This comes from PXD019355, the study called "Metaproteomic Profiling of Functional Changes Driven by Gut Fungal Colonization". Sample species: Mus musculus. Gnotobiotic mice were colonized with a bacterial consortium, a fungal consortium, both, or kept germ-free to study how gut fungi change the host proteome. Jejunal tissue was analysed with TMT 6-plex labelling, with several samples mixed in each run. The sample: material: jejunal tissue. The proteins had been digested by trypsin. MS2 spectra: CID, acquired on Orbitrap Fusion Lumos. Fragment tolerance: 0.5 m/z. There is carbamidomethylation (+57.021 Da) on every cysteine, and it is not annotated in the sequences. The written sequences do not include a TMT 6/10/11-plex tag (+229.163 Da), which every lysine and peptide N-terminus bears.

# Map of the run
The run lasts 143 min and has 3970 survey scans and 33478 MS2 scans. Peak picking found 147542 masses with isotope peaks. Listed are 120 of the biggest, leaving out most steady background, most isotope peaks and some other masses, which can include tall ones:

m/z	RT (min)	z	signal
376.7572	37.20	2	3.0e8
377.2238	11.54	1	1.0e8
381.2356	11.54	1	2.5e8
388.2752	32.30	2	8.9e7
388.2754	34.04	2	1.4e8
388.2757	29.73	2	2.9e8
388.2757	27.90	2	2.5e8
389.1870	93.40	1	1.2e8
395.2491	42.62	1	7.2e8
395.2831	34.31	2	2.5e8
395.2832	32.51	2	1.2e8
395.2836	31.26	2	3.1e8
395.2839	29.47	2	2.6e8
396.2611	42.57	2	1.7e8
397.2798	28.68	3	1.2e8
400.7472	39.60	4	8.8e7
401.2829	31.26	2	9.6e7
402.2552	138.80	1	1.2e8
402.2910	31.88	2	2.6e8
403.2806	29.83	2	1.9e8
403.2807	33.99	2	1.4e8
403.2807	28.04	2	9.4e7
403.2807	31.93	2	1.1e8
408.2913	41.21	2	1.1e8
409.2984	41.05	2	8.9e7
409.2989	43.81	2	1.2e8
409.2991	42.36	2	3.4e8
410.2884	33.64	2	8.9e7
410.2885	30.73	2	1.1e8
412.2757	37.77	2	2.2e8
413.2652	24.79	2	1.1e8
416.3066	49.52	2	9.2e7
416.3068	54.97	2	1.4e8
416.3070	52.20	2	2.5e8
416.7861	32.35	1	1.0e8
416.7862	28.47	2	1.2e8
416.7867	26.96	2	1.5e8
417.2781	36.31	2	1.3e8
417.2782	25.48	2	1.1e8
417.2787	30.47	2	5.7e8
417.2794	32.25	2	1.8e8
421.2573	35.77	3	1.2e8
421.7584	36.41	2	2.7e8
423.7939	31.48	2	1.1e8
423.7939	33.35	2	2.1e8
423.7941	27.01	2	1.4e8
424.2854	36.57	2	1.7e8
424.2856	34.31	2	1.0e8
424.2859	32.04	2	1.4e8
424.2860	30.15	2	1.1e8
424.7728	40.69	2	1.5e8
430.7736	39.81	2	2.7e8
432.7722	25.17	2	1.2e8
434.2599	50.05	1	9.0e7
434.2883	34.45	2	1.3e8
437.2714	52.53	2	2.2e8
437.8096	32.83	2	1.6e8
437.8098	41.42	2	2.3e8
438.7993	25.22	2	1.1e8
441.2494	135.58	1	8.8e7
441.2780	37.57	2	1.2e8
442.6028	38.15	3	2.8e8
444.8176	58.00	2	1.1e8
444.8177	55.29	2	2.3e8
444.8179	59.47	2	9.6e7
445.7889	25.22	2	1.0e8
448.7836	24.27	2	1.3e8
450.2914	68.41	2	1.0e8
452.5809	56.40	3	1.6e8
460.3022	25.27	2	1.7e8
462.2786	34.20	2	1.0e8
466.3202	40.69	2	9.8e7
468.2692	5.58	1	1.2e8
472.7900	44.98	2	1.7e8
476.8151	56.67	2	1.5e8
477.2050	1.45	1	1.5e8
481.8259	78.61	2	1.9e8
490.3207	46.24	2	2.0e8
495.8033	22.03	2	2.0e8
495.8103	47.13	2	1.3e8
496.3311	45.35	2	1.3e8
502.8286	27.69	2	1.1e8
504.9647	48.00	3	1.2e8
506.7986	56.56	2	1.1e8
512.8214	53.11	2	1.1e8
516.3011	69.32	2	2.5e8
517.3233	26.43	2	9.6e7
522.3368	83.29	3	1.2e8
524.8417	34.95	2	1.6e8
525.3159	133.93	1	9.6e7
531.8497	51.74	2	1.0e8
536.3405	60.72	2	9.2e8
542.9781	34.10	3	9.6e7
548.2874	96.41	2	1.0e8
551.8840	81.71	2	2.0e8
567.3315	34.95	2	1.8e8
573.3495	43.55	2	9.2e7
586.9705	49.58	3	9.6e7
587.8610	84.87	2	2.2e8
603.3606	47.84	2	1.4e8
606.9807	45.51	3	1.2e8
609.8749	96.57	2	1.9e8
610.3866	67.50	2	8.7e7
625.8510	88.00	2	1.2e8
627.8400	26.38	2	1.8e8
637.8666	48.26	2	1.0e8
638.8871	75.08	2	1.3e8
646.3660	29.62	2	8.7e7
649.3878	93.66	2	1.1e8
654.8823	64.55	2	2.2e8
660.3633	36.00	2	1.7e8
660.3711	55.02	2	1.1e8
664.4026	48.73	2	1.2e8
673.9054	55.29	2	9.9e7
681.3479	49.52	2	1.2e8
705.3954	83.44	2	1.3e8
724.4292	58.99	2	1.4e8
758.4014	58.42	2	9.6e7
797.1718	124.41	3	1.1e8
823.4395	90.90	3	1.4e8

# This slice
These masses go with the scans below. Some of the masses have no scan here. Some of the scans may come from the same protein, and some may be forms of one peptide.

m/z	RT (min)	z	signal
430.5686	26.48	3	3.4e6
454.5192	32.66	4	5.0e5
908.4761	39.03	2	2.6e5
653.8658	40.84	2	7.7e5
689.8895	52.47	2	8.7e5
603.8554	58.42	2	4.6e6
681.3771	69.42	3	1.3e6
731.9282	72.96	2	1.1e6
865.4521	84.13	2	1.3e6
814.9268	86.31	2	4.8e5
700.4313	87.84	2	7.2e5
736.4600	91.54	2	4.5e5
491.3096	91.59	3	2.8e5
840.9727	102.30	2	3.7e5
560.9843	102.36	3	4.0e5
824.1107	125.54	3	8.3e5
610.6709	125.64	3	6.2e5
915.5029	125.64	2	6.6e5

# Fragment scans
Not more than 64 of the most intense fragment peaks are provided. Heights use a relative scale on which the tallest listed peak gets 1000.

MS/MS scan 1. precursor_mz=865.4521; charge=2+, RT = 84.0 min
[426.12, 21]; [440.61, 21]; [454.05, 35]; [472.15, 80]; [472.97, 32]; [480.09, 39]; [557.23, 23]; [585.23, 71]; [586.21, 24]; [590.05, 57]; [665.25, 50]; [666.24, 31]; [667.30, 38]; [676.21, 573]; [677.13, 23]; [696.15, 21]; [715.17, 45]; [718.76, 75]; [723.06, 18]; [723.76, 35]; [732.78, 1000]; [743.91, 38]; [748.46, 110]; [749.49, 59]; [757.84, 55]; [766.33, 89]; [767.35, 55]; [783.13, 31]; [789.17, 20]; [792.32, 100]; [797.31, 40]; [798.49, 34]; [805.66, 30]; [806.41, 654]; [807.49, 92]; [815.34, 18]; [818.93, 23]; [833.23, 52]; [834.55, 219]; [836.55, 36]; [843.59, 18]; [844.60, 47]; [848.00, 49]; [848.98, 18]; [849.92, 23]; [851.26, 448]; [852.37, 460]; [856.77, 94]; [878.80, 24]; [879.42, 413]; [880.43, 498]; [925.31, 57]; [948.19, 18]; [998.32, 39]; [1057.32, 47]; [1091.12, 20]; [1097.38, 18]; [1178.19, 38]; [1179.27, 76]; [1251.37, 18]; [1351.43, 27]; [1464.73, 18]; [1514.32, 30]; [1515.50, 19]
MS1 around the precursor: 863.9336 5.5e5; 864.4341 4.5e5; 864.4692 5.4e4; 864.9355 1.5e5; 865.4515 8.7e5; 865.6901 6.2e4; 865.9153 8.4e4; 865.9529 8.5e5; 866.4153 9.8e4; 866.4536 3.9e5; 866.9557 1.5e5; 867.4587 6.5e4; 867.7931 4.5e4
Best match: IHGQTIPSDGDIFT
Confidence: 99%
Peak annotations: 667.30 y6; 851.26 y8; 480.09 b2; 665.25 b4; 766.33 b5; 879.42 b6; 676.21 b11^2+; 732.78 b12^2+; 806.41 b13^2+; 833.23 y8-H2O; 748.46 b5-H2O; 767.35 b5 isotope

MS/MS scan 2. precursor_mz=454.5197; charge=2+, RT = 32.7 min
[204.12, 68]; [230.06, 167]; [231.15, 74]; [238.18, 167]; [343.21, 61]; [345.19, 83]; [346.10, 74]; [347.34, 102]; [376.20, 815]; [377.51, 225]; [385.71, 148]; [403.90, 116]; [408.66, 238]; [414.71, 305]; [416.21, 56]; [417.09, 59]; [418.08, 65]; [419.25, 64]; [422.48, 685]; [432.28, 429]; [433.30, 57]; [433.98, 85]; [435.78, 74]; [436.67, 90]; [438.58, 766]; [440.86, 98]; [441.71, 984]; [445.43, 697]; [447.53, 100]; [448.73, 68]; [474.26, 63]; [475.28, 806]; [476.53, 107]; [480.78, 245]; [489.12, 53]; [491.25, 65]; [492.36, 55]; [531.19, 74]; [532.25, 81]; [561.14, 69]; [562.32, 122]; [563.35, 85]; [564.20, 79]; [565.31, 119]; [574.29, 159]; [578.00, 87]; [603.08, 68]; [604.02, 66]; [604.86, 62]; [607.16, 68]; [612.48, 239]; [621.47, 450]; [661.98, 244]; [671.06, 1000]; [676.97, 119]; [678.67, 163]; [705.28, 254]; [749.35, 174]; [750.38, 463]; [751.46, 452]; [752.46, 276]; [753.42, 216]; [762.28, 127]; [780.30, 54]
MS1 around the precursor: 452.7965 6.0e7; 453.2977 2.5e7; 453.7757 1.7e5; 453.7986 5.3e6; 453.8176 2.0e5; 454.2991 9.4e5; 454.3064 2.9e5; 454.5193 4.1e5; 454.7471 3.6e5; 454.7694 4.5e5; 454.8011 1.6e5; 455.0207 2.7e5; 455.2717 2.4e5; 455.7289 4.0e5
Best match: no reliable match

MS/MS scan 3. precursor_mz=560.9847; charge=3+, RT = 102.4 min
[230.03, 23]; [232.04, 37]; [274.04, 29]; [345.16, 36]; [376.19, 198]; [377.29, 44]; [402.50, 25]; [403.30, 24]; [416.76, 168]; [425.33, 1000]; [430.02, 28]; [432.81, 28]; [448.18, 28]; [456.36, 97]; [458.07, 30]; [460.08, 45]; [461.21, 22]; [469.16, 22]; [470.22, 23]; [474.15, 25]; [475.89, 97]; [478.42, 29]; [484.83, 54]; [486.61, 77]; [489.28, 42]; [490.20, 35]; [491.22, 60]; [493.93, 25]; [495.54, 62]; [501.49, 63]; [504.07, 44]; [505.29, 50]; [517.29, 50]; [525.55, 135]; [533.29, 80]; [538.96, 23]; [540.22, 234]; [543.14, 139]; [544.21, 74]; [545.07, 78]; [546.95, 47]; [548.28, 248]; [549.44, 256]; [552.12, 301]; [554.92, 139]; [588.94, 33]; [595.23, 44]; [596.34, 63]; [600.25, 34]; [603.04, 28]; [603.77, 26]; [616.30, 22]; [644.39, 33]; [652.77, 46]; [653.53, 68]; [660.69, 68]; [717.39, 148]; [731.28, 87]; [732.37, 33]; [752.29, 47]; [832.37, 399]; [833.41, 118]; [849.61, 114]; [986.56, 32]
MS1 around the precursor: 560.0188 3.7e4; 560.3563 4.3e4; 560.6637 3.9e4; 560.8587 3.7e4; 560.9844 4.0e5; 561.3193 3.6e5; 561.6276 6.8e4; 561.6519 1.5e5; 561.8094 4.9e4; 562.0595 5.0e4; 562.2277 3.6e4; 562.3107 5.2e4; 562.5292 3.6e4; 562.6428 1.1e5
Best match: SILGMTPGFGDK
Confidence: 99%
Peak annotations: 376.19 y1; 491.22 y2; 548.28 y3; 752.29 y5; 849.61 y6; 425.33 y6^2+; 475.89 y7^2+; 543.14 b3; 600.25 b4; 731.28 b5; 832.37 b6; 986.56 b8; 456.36 b7-H2O^2+; 554.92 p-H2O^3+; 377.29 y1 isotope; 732.37 b5 isotope; 833.41 b6 isotope

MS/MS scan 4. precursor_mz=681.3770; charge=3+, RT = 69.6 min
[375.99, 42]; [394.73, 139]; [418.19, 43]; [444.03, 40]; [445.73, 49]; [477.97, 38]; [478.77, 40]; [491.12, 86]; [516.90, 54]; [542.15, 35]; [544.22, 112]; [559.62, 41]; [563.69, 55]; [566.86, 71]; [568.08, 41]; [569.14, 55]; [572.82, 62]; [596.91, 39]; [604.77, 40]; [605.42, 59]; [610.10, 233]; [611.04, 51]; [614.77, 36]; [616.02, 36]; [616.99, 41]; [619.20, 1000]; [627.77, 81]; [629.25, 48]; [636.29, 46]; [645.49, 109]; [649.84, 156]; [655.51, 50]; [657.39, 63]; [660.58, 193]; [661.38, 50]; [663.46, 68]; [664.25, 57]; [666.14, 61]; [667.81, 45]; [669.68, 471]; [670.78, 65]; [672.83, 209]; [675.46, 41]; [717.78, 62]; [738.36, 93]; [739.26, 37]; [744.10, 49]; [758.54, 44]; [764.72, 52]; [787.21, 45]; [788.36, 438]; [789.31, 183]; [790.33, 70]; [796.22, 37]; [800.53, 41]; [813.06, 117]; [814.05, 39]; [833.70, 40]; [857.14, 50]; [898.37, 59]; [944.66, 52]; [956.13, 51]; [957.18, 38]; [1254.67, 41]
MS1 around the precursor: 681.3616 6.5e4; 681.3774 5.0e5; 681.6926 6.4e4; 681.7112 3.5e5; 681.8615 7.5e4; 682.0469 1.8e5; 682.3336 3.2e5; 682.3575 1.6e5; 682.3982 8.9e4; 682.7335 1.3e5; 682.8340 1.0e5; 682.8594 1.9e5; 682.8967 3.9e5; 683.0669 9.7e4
Best match: IIAEGANGPTTPEADK
Confidence: 90%
Peak annotations: 491.12 y2; 788.36 y5; 394.73 y5^2+; 572.82 y9^2+; 898.37 b7; 1254.67 b11; 627.77 b11^2+; 619.20 b11-H2O^2+; 544.22 y8^2+ or y3-H2O; 789.31 y5 isotope

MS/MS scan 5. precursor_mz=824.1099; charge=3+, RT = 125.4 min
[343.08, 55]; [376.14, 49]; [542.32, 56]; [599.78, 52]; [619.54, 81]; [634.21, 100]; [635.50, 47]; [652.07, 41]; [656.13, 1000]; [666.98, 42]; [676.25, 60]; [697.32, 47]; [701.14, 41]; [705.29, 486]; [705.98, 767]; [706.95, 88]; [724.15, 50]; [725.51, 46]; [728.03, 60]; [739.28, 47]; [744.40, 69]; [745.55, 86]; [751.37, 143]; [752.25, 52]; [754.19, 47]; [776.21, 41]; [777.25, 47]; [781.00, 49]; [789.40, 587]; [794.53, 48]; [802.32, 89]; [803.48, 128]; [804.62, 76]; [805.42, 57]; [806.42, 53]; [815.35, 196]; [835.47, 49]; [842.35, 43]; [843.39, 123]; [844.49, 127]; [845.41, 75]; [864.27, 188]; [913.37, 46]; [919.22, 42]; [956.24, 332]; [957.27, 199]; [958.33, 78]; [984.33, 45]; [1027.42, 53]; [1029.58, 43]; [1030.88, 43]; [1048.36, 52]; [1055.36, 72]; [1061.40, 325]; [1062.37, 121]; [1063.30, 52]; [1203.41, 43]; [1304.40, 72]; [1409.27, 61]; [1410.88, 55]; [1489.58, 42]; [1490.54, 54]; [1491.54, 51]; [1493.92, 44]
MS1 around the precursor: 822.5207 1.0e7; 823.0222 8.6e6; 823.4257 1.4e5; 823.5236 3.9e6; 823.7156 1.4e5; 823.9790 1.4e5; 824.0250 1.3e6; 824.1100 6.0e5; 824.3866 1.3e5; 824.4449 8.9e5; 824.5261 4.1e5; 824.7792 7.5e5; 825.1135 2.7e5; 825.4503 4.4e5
Best match: EAGFPPGVVNIVPGYGPTAGAAIS
Confidence: 60%
Other possibilities: something else (40%)
Peak annotations: 744.40 y9; 1061.40 y12; 634.21 b4; 984.33 b8; 656.13 b11^2+; 705.29 b12^2+; 864.27 b15^2+; 343.08 y4-H2O; 1062.37 y12 isotope

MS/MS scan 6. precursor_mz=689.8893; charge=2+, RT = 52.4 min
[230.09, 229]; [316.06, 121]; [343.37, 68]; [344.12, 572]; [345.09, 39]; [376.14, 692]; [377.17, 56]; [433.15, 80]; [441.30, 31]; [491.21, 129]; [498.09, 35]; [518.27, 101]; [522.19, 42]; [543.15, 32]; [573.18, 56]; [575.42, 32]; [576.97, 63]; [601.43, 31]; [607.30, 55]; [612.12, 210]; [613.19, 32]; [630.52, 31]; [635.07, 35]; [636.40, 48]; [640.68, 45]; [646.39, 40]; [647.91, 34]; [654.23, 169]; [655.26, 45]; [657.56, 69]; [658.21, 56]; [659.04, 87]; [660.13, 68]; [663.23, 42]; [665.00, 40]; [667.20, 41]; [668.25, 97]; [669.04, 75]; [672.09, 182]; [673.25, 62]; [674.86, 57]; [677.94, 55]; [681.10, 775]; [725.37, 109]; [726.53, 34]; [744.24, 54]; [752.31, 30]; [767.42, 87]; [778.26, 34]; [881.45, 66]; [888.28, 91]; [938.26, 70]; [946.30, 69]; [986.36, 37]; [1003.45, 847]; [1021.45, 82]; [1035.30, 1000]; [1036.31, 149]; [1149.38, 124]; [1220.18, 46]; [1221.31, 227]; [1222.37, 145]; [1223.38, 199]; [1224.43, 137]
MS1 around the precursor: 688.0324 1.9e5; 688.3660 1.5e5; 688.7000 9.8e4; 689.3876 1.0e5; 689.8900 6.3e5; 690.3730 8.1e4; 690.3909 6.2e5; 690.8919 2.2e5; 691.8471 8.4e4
Best match: NPGNLYDK
Confidence: 99%
Peak annotations: 376.14 y1; 491.21 y2; 654.23 y3; 767.42 y4; 881.45 y5; 938.26 y6; 1035.30 y7; 518.27 y7^2+; 344.12 b1; 498.09 b3; 612.12 b4; 725.37 b5; 888.28 b6; 1003.45 b7; 986.36 b7-NH3; 316.06 a1; 681.10 p-H2O^2+; 377.17 y1 isotope; 613.19 b4 isotope; 655.26 y3 isotope; 726.53 b5 isotope; 1036.31 y7 isotope

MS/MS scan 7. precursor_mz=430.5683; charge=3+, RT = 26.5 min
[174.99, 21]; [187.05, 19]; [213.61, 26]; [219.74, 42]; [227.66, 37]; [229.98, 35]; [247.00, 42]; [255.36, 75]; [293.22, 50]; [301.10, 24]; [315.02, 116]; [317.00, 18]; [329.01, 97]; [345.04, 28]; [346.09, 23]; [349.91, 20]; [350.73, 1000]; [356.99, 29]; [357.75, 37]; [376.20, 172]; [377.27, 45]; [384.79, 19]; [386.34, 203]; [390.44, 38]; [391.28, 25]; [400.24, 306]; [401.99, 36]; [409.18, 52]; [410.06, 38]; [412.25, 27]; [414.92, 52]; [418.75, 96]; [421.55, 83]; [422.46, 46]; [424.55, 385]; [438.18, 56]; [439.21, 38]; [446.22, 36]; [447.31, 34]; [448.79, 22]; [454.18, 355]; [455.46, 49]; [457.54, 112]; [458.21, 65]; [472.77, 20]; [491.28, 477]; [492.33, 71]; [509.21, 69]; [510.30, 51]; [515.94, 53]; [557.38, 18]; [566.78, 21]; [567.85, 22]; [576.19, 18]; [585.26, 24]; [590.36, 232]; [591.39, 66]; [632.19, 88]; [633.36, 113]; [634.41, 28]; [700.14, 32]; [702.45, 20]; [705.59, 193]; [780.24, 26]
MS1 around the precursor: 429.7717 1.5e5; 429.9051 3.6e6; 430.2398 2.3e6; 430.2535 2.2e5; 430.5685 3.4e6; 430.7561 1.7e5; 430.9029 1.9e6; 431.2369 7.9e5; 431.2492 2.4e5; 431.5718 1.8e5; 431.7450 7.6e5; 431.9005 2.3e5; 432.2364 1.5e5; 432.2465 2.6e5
Best match: SHMDVDK
Confidence: 99%
Peak annotations: 376.20 y1; 491.28 y2; 590.36 y3; 705.59 y4; 418.75 y5^2+; 454.18 b2; 585.26 b3; 350.73 b4^2+; 400.24 b5^2+; 457.54 b6^2+; 424.55 p-H2O^3+; 377.27 y1 isotope; 492.33 y2 isotope; 591.39 y3 isotope

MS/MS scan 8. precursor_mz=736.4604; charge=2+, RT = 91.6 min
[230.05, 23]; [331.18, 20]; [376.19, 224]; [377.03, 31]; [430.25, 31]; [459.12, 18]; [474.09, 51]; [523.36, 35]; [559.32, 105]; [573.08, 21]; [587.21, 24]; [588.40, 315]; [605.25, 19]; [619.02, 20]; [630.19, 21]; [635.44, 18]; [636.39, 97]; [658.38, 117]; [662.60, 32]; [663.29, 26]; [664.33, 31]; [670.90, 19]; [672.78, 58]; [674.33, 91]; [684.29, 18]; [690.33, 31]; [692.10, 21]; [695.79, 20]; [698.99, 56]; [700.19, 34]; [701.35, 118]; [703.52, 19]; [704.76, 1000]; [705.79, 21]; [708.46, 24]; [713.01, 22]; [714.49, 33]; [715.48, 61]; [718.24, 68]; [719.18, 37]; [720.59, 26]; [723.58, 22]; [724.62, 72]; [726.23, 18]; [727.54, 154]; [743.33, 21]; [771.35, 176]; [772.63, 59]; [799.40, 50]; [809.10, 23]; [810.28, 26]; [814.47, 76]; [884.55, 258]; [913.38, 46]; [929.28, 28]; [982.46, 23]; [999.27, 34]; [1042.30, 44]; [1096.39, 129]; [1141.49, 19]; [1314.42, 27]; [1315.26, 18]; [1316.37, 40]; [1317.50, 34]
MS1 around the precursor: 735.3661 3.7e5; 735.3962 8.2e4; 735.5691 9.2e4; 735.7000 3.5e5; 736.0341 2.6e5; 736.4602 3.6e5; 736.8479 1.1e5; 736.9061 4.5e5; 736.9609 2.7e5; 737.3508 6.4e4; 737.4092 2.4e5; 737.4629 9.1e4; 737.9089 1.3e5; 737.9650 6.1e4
Best match: TVEVLLPDK
Confidence: 99%
Peak annotations: 376.19 y1; 588.40 y3; 701.35 y4; 814.47 y5; 913.38 y6; 331.18 b1; 430.25 b2; 559.32 b3; 658.38 b4; 771.35 b5; 884.55 b6; 1096.39 b8; 727.54 p-H2O^2+; 377.03 y1 isotope

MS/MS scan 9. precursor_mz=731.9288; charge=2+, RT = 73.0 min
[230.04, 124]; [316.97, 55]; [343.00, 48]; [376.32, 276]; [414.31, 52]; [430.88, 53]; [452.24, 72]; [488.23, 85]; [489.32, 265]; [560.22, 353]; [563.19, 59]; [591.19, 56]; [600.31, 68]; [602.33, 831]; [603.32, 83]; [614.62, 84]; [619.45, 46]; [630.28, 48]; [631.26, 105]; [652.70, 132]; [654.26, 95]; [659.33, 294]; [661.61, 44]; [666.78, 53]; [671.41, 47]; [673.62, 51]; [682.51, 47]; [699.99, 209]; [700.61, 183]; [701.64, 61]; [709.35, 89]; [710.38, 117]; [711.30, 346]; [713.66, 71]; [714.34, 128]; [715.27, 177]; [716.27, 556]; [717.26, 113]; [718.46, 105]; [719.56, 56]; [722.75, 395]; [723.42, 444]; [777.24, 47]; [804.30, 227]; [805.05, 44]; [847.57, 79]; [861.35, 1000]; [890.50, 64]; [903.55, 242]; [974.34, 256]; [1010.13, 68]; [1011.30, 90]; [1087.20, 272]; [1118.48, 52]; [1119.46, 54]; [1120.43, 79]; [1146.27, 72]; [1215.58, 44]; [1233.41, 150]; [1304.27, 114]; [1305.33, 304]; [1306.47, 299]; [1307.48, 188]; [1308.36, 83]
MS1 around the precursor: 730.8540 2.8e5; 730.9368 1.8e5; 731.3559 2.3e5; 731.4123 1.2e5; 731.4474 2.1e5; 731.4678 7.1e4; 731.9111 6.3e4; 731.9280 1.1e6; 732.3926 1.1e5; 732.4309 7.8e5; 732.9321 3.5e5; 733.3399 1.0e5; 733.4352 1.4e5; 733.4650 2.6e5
Best match: SNEVSDILK
Confidence: 99%
Peak annotations: 376.32 y1; 489.32 y2; 602.33 y3; 804.30 y5; 903.55 y6; 452.24 y6^2+; 560.22 b3; 659.33 b4; 861.35 b6; 974.34 b7; 414.31 b2-NH3; 631.26 a4; 722.75 p-H2O^2+; 603.32 y3 isotope

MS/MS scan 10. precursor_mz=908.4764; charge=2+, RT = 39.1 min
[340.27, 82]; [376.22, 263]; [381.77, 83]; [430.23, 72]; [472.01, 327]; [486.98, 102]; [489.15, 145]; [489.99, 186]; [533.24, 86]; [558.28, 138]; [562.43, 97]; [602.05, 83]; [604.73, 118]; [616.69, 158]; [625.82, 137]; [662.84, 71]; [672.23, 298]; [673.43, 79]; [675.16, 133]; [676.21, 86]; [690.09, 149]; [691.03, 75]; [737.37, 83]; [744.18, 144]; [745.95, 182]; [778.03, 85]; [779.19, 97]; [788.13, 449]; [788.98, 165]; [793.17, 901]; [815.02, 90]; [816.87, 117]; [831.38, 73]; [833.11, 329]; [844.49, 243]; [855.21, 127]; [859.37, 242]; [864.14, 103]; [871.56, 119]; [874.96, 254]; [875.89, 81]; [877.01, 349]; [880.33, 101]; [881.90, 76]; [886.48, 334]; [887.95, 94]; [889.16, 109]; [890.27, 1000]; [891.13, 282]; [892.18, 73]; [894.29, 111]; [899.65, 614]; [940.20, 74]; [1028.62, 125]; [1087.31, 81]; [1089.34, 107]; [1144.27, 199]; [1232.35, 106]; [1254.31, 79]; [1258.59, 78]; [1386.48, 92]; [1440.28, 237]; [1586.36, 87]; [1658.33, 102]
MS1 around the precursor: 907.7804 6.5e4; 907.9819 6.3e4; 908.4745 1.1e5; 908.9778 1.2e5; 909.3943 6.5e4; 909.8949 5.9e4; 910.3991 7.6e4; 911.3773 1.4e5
Best match: AEGANGPTTPEADK
Confidence: 99%
Peak annotations: 376.22 y1; 788.13 y5; 889.16 y6; 1087.31 y8; 1144.27 y9; 1258.59 y10; 1386.48 y12; 430.23 b2; 486.98 b3; 558.28 b4; 672.23 b5; 1254.31 b11; 899.65 p-H2O^2+; 788.98 y5 isotope

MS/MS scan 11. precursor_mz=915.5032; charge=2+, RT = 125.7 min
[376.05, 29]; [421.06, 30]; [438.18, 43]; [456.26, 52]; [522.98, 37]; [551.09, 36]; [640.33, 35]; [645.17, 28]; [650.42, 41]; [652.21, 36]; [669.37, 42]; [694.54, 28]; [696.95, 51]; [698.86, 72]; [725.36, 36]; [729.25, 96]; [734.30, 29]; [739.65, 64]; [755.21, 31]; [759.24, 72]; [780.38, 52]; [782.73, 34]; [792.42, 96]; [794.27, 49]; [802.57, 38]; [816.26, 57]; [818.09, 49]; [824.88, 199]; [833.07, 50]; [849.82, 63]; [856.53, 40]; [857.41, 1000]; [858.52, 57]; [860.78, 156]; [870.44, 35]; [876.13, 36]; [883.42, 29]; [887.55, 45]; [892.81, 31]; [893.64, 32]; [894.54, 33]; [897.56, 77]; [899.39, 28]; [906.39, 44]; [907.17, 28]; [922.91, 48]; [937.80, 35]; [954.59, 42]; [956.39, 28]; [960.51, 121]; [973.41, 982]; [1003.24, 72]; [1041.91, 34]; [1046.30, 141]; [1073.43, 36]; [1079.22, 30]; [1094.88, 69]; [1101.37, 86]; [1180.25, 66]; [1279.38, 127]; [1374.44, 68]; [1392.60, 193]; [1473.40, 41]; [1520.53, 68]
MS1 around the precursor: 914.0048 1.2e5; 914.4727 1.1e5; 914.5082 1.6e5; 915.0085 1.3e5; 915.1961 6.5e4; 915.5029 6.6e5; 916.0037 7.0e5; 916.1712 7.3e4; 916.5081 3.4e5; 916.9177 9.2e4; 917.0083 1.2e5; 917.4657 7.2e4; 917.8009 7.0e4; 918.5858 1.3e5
Best match: IISWQPPEVIQQY
Confidence: 99%
Peak annotations: 551.09 y4; 876.13 y7; 973.41 y8; 1101.37 y9; 1374.44 y11; 456.26 b2; 729.25 b4; 857.41 b5; 1279.38 b9; 1392.60 b10; 421.06 y3-NH3; 956.39 y8-NH3; 906.39 p-H2O^2+; 858.52 b5 isotope

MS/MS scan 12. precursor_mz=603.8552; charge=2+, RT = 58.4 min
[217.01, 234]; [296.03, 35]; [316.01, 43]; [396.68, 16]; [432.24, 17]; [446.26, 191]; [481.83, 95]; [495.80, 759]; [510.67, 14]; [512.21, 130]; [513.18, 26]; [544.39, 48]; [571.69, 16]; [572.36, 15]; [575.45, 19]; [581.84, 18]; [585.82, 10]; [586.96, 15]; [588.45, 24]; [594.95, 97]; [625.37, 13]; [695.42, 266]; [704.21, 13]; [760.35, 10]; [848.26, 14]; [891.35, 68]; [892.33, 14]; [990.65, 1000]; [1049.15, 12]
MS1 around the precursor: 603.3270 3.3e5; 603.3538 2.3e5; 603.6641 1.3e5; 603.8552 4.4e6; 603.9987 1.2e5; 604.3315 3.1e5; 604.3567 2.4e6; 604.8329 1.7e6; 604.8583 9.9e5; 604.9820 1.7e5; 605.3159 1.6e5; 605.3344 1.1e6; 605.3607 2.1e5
Best match: HGGTIPVVPT
Confidence: 99%
Peak annotations: 217.01 y2; 316.01 y3; 512.21 y5; 695.42 b5; 891.35 b7; 446.26 b7^2+; 990.65 b8; 495.80 b8^2+; 544.39 b9^2+; 594.95 p-H2O^2+; 513.18 y5 isotope; 892.33 b7 isotope

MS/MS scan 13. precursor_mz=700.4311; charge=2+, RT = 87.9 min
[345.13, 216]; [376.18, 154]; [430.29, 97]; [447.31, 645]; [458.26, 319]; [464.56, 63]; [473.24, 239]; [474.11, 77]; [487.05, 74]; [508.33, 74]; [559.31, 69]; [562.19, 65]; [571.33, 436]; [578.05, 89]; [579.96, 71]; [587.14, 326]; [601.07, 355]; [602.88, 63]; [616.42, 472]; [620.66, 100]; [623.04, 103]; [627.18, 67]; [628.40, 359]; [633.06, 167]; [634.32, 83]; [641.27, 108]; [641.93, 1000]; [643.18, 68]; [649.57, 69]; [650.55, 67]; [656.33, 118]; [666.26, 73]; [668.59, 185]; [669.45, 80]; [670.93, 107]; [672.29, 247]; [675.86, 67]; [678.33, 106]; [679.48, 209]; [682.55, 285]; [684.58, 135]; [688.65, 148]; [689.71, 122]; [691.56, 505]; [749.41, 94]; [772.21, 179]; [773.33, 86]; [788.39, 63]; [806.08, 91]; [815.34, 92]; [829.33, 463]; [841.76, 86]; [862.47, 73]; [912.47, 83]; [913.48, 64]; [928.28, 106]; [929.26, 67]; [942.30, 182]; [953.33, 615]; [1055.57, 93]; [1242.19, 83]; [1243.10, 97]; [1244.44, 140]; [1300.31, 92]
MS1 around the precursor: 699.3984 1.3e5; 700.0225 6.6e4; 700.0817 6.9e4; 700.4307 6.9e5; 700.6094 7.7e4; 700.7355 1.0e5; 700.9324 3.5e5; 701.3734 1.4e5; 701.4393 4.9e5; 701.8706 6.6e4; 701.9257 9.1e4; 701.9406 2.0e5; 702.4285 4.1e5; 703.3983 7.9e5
Best match: DIIGPLDAK
Confidence: 99%
Peak annotations: 376.18 y1; 447.31 y2; 562.19 y3; 772.21 y5; 829.33 y6; 942.30 y7; 1055.57 y8; 345.13 b1; 458.26 b2; 571.33 b3; 628.40 b4; 953.33 b7; 430.29 a2 or y2-NH3; 691.56 p-H2O^2+; 773.33 y5 isotope

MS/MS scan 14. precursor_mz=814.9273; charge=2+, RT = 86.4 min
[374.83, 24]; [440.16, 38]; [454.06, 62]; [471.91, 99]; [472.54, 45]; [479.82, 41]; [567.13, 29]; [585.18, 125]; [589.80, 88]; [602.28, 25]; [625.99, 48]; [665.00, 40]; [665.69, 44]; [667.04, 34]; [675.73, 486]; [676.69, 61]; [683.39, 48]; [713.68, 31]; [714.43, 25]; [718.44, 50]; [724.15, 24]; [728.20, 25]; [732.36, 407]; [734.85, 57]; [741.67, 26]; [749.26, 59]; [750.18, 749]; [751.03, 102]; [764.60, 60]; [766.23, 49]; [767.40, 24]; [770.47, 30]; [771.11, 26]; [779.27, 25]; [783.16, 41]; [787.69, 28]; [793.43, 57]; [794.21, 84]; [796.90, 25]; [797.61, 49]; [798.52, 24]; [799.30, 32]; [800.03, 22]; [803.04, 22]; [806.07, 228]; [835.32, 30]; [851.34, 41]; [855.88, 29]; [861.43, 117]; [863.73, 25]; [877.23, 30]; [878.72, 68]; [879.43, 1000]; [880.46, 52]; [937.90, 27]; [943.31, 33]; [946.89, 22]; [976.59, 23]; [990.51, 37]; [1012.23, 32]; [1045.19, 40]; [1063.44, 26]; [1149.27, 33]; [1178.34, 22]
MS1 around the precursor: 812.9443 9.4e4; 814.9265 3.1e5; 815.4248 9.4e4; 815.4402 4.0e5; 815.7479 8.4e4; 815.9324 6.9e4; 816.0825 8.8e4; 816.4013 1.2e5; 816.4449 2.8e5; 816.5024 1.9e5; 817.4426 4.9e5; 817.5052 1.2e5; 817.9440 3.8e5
Against scan 1, this peptide measures about 101.05 Da lighter. Shared peaks include scan 1's b5, b6, b11^2+ and b12^2+. Moved by the same mass: that scan's y8 to 750.18 (y7 here).
Best match: IHGQTIPSDGDIF
Confidence: 99%
Peak annotations: 750.18 y7; 766.23 b5; 879.43 b6; 976.59 b7; 1063.44 b8; 589.80 b9^2+; 675.73 b11^2+; 732.36 b12^2+; 749.26 b5-NH3; 861.43 b6-H2O; 806.07 p-H2O^2+; 751.03 y7 isotope; 767.40 b5 isotope; 880.46 b6 isotope

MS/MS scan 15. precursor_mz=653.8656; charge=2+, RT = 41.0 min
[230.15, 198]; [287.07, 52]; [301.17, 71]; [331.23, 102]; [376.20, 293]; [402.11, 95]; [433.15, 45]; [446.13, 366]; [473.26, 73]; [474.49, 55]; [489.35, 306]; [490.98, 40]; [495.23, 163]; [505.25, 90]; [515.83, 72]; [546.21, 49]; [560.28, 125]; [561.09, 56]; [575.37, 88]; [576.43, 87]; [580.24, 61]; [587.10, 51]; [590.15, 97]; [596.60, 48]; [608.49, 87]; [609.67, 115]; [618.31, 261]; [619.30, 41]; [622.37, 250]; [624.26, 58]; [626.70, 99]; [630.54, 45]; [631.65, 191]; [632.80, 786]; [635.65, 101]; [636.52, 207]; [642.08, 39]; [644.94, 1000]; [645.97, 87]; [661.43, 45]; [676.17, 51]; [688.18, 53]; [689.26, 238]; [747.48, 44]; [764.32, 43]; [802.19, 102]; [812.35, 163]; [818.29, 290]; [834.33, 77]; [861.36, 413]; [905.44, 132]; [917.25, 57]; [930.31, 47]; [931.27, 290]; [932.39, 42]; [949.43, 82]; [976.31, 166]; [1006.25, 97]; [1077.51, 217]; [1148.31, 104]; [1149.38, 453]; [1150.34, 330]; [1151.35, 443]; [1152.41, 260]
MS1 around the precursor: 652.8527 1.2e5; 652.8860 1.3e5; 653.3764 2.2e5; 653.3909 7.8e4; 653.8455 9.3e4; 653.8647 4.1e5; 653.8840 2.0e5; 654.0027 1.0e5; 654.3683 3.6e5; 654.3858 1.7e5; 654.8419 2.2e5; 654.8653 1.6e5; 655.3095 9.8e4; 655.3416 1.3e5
Best match: TDNELEK
Confidence: 99%
Peak annotations: 376.20 y1; 505.25 y2; 618.31 y3; 747.48 y4; 861.36 y5; 976.31 y6; 331.23 b1; 446.13 b2; 560.28 b3; 689.26 b4; 802.19 b5; 931.27 b6; 644.94 p-H2O^2+; 561.09 b3 isotope; 619.30 y3 isotope; 932.39 b6 isotope

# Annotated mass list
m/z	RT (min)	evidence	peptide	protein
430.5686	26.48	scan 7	SHMDVDK	Aldh1a1
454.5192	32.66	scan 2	not assigned	-
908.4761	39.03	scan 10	AEGANGPTTPEADK	Glud1
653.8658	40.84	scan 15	TDNELEK	Glud1
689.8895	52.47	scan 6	NPGNLYDK	Stt3b
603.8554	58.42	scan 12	HGGTIPVVPT	Glud1
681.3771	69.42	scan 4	IIAEGANGPTTPEADK	Glud1
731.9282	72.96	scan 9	SNEVSDILK	Casp1
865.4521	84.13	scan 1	IHGQTIPSDGDIFT	Aldh1a1
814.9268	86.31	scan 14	IHGQTIPSDGDIF	Aldh1a1
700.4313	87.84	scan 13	DIIGPLDAK	Sec14l2
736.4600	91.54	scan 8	TVEVLLPDK	Sec14l2
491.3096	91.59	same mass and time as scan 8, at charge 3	TVEVLLPDK	Sec14l2
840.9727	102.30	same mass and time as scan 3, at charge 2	SILGMTPGFGDK	Glud1
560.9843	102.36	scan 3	SILGMTPGFGDK	Glud1
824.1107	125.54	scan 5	EAGFPPGVVNIVPGYGPTAGAAIS (uncertain)	Aldh1a1, if the peptide is right
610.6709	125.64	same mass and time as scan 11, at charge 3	IISWQPPEVIQQY	Sec14l2
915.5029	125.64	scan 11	IISWQPPEVIQQY	Sec14l2

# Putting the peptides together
- Scans 1, 7 and 14: 3 peptides of Aldehyde dehydrogenase 1A1 (Aldh1a1, P24549). These scans cover residues 140-153 and 235-241 of its 501 residues. Scan 5 may belong here too.
- Scans 3, 4, 10, 12 and 15: 5 peptides of Glutamate dehydrogenase 1, mitochondrial (Glud1, P26443). These scans cover residues 194-200, 291-302, 400-415 and 481-490 of its 558 residues.
- Scans 8, 11 and 13: 3 peptides of SEC14-like protein 2 (Sec14l2, Q99J08). These scans cover residues 71-83, 101-109 and 380-388 of its 403 residues.